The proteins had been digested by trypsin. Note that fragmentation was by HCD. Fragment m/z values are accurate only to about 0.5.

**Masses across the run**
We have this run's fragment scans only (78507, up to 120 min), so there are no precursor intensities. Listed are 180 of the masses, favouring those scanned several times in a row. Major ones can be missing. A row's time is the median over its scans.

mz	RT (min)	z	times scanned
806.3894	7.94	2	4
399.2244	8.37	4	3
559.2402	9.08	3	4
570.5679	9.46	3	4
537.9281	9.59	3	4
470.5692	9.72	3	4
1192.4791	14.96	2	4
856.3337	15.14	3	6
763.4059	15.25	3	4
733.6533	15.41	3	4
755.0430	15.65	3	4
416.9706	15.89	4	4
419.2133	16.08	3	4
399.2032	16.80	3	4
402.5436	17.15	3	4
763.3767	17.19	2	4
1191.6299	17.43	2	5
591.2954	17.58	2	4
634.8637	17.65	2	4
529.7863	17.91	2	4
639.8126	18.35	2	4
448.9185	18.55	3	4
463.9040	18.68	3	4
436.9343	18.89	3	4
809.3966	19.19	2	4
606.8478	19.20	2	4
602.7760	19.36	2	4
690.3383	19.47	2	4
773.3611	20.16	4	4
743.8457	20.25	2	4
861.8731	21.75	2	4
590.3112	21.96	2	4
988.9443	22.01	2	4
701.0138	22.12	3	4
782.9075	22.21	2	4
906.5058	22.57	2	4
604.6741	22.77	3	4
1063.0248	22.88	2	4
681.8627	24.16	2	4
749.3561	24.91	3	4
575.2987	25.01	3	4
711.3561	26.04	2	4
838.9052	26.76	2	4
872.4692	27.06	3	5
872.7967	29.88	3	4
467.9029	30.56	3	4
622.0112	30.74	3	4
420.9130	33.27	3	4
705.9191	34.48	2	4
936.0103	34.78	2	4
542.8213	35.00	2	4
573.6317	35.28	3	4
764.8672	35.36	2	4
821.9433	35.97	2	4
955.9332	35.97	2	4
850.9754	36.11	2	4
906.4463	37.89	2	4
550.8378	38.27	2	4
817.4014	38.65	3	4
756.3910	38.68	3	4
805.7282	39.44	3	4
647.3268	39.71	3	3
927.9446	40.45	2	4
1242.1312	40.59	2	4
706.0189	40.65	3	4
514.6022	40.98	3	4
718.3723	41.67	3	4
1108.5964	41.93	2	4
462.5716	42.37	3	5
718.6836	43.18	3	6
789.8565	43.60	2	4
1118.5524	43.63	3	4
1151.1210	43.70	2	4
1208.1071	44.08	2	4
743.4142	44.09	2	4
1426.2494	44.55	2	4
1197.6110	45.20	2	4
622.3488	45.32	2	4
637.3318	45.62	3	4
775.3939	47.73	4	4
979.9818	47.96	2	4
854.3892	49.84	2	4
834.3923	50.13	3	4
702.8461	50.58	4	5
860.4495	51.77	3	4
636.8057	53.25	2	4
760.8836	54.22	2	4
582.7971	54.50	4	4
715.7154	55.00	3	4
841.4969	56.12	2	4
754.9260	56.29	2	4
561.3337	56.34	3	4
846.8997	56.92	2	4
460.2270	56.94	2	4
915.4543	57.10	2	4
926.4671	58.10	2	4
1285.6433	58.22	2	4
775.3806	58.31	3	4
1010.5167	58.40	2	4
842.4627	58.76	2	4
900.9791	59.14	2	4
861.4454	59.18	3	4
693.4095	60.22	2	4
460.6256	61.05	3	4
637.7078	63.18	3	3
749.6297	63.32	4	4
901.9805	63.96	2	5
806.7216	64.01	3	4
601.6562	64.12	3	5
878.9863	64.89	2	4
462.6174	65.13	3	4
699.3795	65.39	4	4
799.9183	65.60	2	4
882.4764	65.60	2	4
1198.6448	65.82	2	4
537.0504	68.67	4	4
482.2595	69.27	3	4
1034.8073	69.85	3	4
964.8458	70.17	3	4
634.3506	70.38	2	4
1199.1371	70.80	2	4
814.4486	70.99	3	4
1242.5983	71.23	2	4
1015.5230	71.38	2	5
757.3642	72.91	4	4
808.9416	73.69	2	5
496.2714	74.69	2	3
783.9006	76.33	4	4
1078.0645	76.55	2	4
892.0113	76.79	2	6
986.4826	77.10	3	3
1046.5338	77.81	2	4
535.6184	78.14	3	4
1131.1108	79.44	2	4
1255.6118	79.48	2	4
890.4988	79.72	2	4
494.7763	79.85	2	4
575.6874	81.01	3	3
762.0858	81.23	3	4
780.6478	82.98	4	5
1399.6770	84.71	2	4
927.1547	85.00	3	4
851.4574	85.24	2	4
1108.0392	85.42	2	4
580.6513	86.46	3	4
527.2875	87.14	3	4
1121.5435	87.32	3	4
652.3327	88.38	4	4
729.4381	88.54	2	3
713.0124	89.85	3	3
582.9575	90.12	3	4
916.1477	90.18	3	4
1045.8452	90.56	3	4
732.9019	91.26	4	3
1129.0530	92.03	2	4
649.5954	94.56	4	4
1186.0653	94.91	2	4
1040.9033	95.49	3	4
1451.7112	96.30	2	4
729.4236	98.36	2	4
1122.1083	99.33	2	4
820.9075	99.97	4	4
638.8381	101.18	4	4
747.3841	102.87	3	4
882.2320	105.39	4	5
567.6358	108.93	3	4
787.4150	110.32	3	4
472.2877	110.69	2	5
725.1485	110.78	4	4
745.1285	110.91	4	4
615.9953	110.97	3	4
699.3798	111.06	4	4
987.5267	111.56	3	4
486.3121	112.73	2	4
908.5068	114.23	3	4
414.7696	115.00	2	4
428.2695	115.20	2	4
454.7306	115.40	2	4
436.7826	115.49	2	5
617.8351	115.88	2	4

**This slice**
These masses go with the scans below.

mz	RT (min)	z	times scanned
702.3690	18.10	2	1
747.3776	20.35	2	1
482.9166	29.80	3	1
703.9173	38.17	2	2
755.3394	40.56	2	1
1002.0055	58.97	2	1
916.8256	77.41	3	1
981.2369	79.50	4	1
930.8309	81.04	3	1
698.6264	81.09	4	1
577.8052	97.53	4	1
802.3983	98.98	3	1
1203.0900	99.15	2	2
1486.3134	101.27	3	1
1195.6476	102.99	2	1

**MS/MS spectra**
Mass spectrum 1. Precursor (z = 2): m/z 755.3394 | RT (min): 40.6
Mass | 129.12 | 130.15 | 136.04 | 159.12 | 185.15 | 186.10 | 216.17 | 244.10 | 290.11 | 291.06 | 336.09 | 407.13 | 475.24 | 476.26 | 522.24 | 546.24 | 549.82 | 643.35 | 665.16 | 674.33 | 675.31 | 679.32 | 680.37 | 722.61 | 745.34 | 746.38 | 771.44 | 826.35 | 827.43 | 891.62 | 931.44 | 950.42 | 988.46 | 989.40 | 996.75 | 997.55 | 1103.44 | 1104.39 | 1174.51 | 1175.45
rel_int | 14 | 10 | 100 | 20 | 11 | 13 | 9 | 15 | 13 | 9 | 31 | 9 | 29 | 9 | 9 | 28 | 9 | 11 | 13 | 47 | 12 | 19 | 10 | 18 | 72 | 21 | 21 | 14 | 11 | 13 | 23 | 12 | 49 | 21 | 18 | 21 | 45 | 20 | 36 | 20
Call: DGYADGWAQAGTARA
Confidence in the match: 99%
Assigned peaks: 136.04 Imm-Y | 159.12 Imm-W | 336.09 b3+ | 407.13 b4+ | 475.24 y5+ | 476.26 y5+ iso1 | 522.24 b5+ | 546.24 y6+ | 674.33 y7+ | 675.31 y7+ iso1 | 745.34 y8+ | 931.44 y9+ | 988.46 y10+ | 989.40 y10+ iso1 | 1103.44 y11+ | 1104.39 y11+ iso1 | 1174.51 y12+

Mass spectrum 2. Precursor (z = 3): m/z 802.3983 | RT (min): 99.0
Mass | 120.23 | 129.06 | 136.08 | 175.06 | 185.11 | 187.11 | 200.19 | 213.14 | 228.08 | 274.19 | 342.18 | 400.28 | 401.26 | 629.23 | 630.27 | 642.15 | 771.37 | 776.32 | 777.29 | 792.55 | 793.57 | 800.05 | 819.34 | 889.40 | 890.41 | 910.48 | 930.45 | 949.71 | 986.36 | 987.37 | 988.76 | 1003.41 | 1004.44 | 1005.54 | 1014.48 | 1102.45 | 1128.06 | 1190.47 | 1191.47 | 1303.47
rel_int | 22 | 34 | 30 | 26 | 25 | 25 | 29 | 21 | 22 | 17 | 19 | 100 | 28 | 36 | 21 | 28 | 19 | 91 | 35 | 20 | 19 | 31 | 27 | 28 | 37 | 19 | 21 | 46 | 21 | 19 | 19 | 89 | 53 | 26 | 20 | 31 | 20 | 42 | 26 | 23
Call: QVGFNLEESGELVNLFNDPQR
Confidence in the match: 99%
Assigned peaks: 175.06 y1+ | 228.08 b2+ | 400.28 y3+ | 401.26 y3+ iso1 | 629.23 y5+ | 771.37 b7-NH3+ | 776.32 y6+ | 777.29 y6+ iso1 | 889.40 y7+ | 930.45 y16++ | 986.36 b9-H2O+ | 1003.41 y8+ | 1102.45 y9+ | 1190.47 b11+ | 1191.47 b11+ iso1 | 1303.47 b12+

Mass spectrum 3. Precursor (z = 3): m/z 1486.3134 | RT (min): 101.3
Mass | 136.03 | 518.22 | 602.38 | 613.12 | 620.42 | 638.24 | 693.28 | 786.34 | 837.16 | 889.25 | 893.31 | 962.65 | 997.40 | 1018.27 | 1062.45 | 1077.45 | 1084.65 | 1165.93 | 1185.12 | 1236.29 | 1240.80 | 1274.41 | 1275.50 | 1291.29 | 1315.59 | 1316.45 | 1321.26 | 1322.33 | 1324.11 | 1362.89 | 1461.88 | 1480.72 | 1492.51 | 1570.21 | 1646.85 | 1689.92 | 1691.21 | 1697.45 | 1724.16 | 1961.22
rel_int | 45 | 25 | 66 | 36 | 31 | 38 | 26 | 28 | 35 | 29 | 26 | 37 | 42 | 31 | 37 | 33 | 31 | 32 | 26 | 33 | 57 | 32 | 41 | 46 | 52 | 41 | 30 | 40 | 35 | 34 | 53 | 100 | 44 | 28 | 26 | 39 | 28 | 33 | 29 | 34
Call: IGYYAQDHEYEFENDLTVFEWMSQWKQ[+0.9840]EGDDEQAVR
Confidence in the match: 70%
Alternatives: IGYYAQDHEYEFENDLTVFEWMSQ[+0.9840]WKQEGDDEQAVR 5%
Assigned peaks (best match): 136.03 Imm-Y | 602.38 y5+ | 638.24 y11++ | 889.25 y8+ | 997.40 y16++ | 1018.27 y9+ | 1077.45 b9+ | 1185.12 y19++ | 1240.80 b10+ | 1275.50 y11+ | 1321.26 y32+++ | 1461.88 y12+ | 1480.72 precursor-H2O+++ | 1646.85 b26-H2O++ | 1691.21 y27++

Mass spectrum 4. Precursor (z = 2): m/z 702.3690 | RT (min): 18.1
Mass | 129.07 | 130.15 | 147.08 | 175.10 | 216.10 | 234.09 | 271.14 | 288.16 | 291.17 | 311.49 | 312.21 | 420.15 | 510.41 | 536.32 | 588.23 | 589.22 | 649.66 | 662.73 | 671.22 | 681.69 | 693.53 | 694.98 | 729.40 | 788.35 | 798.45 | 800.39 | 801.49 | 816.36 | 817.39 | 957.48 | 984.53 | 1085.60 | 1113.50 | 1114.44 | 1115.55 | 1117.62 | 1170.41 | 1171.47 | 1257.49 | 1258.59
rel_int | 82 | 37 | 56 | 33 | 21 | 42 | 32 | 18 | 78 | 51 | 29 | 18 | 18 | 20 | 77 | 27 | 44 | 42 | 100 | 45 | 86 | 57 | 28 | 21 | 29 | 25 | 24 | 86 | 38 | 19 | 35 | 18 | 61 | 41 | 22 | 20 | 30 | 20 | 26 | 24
Call: MRLNTLSPAEGSK
Confidence in the match: 99%
Assigned peaks: 129.07 y1-H2O+ | 147.08 y1+ | 216.10 y2-H2O+ | 234.09 y2+ | 271.14 b2-NH3+ | 288.16 b2+ | 291.17 y3+ | 420.15 y4+ | 588.23 y6+ | 589.22 y6+ iso1 | 693.53 precursor-H2O++ | 729.40 b6+ | 788.35 y8+ | 798.45 b7-H2O+ | 816.36 b7+ | 817.39 b7+ iso1 | 984.53 b9+ | 1085.60 a10+ | 1113.50 b10+ | 1114.44 b10+ iso1 | 1170.41 b11+ | 1171.47 b11+ iso1 | 1257.49 b12+ | 1258.59 b12+ iso1

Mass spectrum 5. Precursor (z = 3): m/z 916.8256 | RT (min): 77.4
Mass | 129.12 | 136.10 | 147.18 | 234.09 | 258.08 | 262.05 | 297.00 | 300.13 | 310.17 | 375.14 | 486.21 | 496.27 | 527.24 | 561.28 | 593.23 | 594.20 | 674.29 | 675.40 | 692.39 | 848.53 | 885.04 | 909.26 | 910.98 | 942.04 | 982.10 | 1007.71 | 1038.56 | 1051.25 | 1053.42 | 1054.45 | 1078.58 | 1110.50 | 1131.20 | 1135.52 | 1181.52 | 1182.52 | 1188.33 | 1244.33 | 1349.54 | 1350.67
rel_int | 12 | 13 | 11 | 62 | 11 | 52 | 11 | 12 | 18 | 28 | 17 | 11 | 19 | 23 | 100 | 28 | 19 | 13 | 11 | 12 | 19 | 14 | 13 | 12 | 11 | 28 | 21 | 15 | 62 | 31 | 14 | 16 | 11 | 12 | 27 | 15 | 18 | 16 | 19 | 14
Call: NFIDAIIKEKINPAGAPTYVPGEYK
Confidence in the match: 99%
Assigned peaks: 129.12 y1-H2O+ | 136.10 Imm-Y | 147.18 y1+ | 234.09 a2+ | 262.05 b2+ | 297.00 y5++ | 310.17 y2+ | 375.14 b3+ | 496.27 y4+ | 527.24 y9++ | 561.28 b5+ | 593.23 y5+ | 594.20 y5+ iso1 | 674.29 b6+ | 692.39 y6+ | 848.53 b16++ | 910.98 precursor-H2O+++ | 1038.56 y19++ | 1053.42 y9+ | 1054.45 y9+ iso1 | 1078.58 b20++ | 1181.52 y11+ | 1182.52 y11+ iso1 | 1244.33 y23++ | 1349.54 y13+ | 1350.67 y13+ iso1

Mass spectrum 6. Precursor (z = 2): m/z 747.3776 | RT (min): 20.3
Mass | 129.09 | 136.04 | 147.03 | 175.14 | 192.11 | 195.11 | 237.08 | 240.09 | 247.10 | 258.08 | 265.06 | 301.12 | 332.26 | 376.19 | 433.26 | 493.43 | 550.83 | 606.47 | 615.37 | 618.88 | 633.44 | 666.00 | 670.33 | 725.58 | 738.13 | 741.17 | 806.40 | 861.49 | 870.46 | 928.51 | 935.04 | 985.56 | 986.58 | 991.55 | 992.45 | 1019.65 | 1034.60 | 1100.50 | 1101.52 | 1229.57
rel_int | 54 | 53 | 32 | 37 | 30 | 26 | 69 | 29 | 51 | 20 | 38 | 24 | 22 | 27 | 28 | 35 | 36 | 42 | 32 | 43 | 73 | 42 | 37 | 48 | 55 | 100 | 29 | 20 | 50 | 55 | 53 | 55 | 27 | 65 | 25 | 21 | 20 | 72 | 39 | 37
Call: YTEN[+0.9840]GPEGLVTGKK
Confidence in the match: 98%
Assigned peaks: 129.09 y1-H2O+ | 147.03 y1+ | 237.08 a2+ | 247.10 b2-H2O+ | 258.08 y2-NH3+ | 265.06 b2+ | 332.26 y3+ | 376.19 b3-H2O+ | 433.26 y4+ | 493.43 y10++ | 550.83 y11++ | 615.37 y12++ | 666.00 y13++ | 738.13 precursor-H2O++ | 928.51 y9+ | 985.56 y10+ | 986.58 y10+ iso1 | 1100.50 y11+ | 1101.52 y11+ iso1 | 1229.57 y12+

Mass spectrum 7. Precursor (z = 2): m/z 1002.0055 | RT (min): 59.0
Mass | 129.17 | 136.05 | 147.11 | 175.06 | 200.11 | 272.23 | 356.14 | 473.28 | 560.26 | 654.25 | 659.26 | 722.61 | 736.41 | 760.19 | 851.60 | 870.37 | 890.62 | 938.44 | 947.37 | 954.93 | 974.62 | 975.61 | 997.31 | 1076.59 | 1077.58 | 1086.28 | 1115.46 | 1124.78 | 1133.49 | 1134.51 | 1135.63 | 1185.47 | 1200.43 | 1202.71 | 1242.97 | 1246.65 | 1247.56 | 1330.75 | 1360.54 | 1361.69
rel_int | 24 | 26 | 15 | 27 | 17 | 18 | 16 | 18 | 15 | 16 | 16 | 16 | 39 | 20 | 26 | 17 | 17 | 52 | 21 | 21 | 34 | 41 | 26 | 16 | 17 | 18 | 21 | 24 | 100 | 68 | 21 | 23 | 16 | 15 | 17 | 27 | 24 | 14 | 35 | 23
Call: AQQTDVNLPYITADATGPK
Confidence in the match: 90%
Assigned peaks: 129.17 y1-H2O+ | 136.05 Imm-Y | 147.11 y1+ | 200.11 b2+ | 473.28 y5+ | 659.26 y7+ | 760.19 y8+ | 870.37 b8+ | 1115.46 y11-H2O+ | 1133.49 y11+ | 1134.51 y11+ iso1 | 1246.65 y12+ | 1247.56 y12+ iso1 | 1360.54 y13+ | 1361.69 y13+ iso1

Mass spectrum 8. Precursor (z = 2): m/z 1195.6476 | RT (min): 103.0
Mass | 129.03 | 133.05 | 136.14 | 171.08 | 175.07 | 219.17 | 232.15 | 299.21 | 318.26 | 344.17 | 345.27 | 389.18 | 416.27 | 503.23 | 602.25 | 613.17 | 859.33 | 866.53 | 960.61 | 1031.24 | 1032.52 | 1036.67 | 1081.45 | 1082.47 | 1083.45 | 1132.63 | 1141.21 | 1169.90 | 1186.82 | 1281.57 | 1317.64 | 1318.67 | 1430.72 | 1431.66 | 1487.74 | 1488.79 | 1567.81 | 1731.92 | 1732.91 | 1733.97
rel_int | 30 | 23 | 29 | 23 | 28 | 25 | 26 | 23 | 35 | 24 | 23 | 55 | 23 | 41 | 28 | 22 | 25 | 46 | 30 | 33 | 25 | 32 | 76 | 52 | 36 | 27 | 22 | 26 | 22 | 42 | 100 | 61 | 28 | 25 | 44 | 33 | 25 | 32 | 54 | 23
Call: FAVAVGNPFGLGQTATSGIVSALGR
Confidence in the match: 99%
Assigned peaks: 175.07 y1+ | 219.17 b2+ | 232.15 y2+ | 318.26 b3+ | 389.18 b4+ | 416.27 y4+ | 503.23 y5+ | 602.25 y6+ | 859.33 y9+ | 866.53 y18++ | 960.61 y10+ or b10+ | 1132.63 y12+ | 1186.82 precursor-H2O++ | 1317.64 y14+ | 1318.67 y14+ iso1 | 1430.72 y15+ or b15+ | 1487.74 y16+ | 1488.79 y16+ iso1 | 1731.92 y18+

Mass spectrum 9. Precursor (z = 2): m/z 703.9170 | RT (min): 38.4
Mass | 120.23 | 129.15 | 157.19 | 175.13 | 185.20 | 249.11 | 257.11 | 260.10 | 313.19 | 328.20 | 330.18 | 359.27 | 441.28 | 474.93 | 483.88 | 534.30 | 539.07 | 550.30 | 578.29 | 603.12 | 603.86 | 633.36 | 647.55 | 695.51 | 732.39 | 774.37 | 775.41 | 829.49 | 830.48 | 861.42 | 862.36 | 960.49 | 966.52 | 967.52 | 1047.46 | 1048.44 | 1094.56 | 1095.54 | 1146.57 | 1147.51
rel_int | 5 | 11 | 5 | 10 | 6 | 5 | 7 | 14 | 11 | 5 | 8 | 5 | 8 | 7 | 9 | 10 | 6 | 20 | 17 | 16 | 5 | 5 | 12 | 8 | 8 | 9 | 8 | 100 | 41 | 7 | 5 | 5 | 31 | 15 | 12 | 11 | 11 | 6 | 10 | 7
Call: LAQQHPVVVLFR
Confidence in the match: 99%
Assigned peaks: 120.23 Imm-F | 175.13 y1+ | 185.20 b2+ | 313.19 b3+ | 441.28 b4+ | 483.88 y8++ | 534.30 y4+ | 550.30 a5+ | 578.29 b5+ | 633.36 y5+ | 647.55 y11++ | 732.39 y6+ | 774.37 b7+ | 829.49 y7+ | 830.48 y7+ iso1 | 966.52 y8+ | 967.52 y8+ iso1 | 1094.56 y9+ | 1095.54 y9+ iso1

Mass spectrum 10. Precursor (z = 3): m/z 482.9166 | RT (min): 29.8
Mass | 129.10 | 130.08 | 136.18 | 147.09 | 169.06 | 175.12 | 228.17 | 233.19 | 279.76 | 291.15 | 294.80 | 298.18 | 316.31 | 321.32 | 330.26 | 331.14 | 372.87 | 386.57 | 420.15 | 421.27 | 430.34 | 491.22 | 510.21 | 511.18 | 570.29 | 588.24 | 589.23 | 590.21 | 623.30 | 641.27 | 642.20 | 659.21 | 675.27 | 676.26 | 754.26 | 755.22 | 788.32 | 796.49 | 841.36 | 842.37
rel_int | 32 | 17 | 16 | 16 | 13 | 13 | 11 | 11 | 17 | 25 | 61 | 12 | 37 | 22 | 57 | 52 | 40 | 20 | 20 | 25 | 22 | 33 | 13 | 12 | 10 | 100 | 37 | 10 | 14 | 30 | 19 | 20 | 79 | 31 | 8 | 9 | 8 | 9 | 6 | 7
Relative to scan 4, the neutral mass is about 43.00 Da heavier. Recurring here: that scan's y1+, y3+, y4+, y6+ and y8+.
Call: [+43.0058]-MRLNTLSPAEGSK
Confidence in the match: 85%
Assigned peaks: 129.10 y1-H2O+ | 147.09 y1+ | 175.12 b1+ | 279.76 b4++ | 291.15 y3+ | 294.80 y6++ | 330.26 b5++ | 420.15 y4+ | 421.27 b7-H2O++ | 430.34 b7++ | 491.22 y5+ | 588.24 y6+ | 589.23 y6+ iso1 | 641.27 b5-H2O+ | 659.21 b5+ | 675.27 y7+ | 676.26 y7+ iso1 | 754.26 b6-H2O+ | 788.32 y8+ | 841.36 b7-H2O+ | 842.37 b7-NH3+

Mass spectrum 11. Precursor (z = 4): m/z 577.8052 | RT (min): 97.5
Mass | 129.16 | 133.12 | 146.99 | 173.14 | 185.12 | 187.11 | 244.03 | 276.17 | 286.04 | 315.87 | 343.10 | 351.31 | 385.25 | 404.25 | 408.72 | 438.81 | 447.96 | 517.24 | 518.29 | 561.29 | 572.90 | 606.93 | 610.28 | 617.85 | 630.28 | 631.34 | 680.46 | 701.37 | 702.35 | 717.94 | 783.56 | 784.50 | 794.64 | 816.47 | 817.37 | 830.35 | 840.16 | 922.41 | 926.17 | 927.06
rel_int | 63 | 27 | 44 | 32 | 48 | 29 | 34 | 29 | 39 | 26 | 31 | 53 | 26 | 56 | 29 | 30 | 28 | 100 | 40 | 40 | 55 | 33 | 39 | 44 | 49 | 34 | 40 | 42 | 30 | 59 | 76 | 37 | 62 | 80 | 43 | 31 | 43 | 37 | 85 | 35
Call: QDVLGDLM[+15.9949]SRNFVDAIIKEK picked at isotope +1
Confidence in the match: 75%
Alternatives: QDVLGDLM[+15.9949]SRN[+0.9840]FVDAIIKEK 20%
Assigned peaks (best match): 146.99 y1+ | 244.03 b2+ | 276.17 y2+ | 315.87 y5++ | 343.10 b3+ | 351.31 y6++ | 404.25 y3+ | 408.72 y7++ | 517.24 y4+ | 518.29 y4+ iso1 | 630.28 y5+ | 701.37 y6+ | 816.47 y7+ | 817.37 y7+ iso1

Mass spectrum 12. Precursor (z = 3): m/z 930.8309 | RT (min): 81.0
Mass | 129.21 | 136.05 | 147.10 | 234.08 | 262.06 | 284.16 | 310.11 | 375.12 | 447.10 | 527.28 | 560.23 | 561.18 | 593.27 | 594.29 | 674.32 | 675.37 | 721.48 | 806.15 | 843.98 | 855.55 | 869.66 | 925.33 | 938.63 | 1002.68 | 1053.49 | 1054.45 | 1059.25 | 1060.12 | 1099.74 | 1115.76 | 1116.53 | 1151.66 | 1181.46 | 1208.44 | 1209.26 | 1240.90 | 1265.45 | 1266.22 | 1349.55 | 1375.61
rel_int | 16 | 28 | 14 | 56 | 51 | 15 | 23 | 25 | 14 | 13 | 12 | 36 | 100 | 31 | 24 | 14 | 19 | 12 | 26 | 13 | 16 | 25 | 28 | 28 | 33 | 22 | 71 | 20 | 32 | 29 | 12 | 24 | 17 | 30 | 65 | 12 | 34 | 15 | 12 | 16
Against scan 5, the neutral mass is about 42.02 Da heavier. Shared peaks include scan 5's b6+, y1+, y2+, y5+, y9+, y9++, y11+ and y13+. Moved by the same mass, divided by the ion's charge: scan 5's b16++ to 869.66, b20++ to 1099.74, y19++ to 1059.25, y23++ to 1265.45.
Call: NFIDAIIK[+42.0106]EKINPAGAPTYVPGEYK
Confidence in the match: 55%
Alternatives: NFIDAIIKEK[+42.0106]INPAGAPTYVPGEYK 25%
Assigned peaks (best match): 136.05 Imm-Y | 147.10 y1+ | 234.08 a2+ | 262.06 b2+ | 310.11 y2+ | 375.12 b3+ | 527.28 y9++ | 561.18 b5+ | 593.27 y5+ | 594.29 y5+ iso1 | 674.32 b6+ | 721.48 b12++ | 806.15 y22+++ | 843.98 y23+++ or y16-H2O++ | 855.55 y7+ | 869.66 b16++ | 1002.68 y18++ | 1053.49 y9+ | 1054.45 y9+ iso1 | 1059.25 y19++ | 1099.74 b20++ | 1115.76 y20++ | 1181.46 y11+ | 1208.44 y22++ | 1265.45 y23++ | 1349.55 y13+

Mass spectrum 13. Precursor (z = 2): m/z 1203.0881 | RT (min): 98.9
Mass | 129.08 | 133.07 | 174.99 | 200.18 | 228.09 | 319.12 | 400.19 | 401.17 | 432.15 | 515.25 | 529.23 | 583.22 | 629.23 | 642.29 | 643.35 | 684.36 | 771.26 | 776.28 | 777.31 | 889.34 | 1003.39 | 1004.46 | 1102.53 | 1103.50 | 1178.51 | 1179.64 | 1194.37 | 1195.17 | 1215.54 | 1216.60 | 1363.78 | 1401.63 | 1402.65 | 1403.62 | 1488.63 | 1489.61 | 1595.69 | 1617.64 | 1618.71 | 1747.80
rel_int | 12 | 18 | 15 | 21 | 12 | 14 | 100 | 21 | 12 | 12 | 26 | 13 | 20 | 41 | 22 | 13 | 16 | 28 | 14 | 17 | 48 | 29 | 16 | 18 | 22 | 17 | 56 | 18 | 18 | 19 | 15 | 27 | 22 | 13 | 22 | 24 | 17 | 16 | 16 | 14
The same neutral mass as scan 2, in a different charge state and at about the same time. Shared peaks include that scan's b2+, y1+, y3+, y5+, y6+, y7+, y8+ and y9+.
Call: QVGFNLEESGELVNLFNDPQR
Confidence in the match: 99%
Assigned peaks: 174.99 y1+ | 200.18 a2+ | 228.09 b2+ | 400.19 y3+ | 401.17 y3+ iso1 | 432.15 b4+ | 515.25 y4+ | 529.23 b5-NH3+ | 629.23 y5+ | 642.29 b6-NH3+ | 643.35 b6-NH3+ iso1 | 771.26 b7-NH3+ | 776.28 y6+ | 777.31 y6+ iso1 | 889.34 y7+ | 1003.39 y8+ | 1102.53 y9+ | 1194.37 precursor-H2O++ | 1215.54 y10+ | 1401.63 y12+ | 1402.65 b13+ | 1403.62 b13+ iso1 | 1488.63 y13+ | 1489.61 y13+ iso1 | 1617.64 y14+ | 1618.71 y14+ iso1

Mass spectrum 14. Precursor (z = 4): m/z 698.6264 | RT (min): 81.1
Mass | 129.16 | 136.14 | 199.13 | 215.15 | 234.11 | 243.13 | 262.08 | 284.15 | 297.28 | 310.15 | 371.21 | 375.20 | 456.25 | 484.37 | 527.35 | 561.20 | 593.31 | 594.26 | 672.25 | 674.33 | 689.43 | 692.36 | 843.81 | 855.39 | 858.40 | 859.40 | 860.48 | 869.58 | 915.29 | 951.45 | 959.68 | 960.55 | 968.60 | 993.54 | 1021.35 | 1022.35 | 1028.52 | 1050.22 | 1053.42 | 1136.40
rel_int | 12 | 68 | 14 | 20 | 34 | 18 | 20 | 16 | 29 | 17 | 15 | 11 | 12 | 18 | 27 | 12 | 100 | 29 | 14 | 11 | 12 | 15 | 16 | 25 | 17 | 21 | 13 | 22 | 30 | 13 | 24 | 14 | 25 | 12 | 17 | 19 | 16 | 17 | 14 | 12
Call: NFIDAIIKEK[+43.0058]INPAGAPTYVPGEYK
Confidence in the match: 20%
Alternatives: NFIDAIIK[+43.0058]EKINPAGAPTYVPGEYK 15%
Assigned peaks (best match): 129.16 y1-H2O+ | 136.14 Imm-Y | 234.11 a2+ | 262.08 b2+ | 297.28 y5++ | 310.15 y2+ | 375.20 b3+ | 527.35 y9++ | 561.20 b5+ | 593.31 y5+ | 594.26 y5+ iso1 | 674.33 b6+ | 692.36 y6+ | 855.39 y7+ | 1053.42 y9+

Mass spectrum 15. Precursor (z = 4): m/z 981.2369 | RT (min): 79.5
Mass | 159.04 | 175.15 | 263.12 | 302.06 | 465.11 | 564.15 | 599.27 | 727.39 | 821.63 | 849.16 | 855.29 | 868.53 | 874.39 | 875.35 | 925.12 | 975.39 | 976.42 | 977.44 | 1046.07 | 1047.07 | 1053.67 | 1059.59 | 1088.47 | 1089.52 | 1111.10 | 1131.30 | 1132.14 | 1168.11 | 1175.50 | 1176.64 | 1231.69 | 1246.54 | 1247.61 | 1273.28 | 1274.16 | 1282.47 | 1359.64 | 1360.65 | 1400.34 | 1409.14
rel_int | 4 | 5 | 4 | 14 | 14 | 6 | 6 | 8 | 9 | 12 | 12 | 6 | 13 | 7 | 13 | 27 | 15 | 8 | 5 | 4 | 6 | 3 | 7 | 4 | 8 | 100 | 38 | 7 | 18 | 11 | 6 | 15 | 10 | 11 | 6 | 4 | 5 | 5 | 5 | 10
Call: WSDGLHQAVEAKEGVQIQNENQTLASITFQNYFR
Confidence in the match: 90%
Assigned peaks: 175.15 y1+ | 599.27 y4+ | 727.39 y5+ | 821.63 b22+++ | 855.29 b23+++ | 868.53 b16++ | 874.39 y6+ | 875.35 y6+ iso1 | 925.12 b17++ | 975.39 y7+ | 1046.07 b19++ | 1088.47 y8+ | 1089.52 y8+ iso1 | 1175.50 y9+ | 1176.64 y9+ iso1 | 1231.69 b22++ | 1246.54 y10+ | 1247.61 y10+ iso1 | 1273.28 b23-H2O++ | 1359.64 y11+ | 1360.65 y11+ iso1 | 1400.34 y24++ | 1409.14 b26-NH3++ or b26-H2O++

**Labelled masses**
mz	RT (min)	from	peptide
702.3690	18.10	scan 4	MRLNTLSPAEGSK
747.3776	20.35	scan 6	YTEN[+0.9840]GPEGLVTGKK
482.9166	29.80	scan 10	[+43.0058]-MRLNTLSPAEGSK
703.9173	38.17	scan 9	LAQQHPVVVLFR
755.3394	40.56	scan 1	DGYADGWAQAGTARA
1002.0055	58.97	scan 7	AQQTDVNLPYITADATGPK
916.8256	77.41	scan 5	NFIDAIIKEKINPAGAPTYVPGEYK
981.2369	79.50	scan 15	WSDGLHQAVEAKEGVQIQNENQTLASITFQNYFR
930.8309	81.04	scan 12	NFIDAIIK[+42.0106]EKINPAGAPTYVPGEYK (uncertain)
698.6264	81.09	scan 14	NFIDAIIKEK[+43.0058]INPAGAPTYVPGEYK (only a guess)
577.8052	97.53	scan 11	QDVLGDLM[+15.9949]SRNFVDAIIKEK picked at isotope +1 (uncertain)
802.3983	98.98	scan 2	QVGFNLEESGELVNLFNDPQR
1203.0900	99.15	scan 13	QVGFNLEESGELVNLFNDPQR
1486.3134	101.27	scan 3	IGYYAQDHEYEFENDLTVFEWMSQWKQ[+0.9840]EGDDEQAVR (uncertain)
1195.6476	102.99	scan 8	FAVAVGNPFGLGQTATSGIVSALGR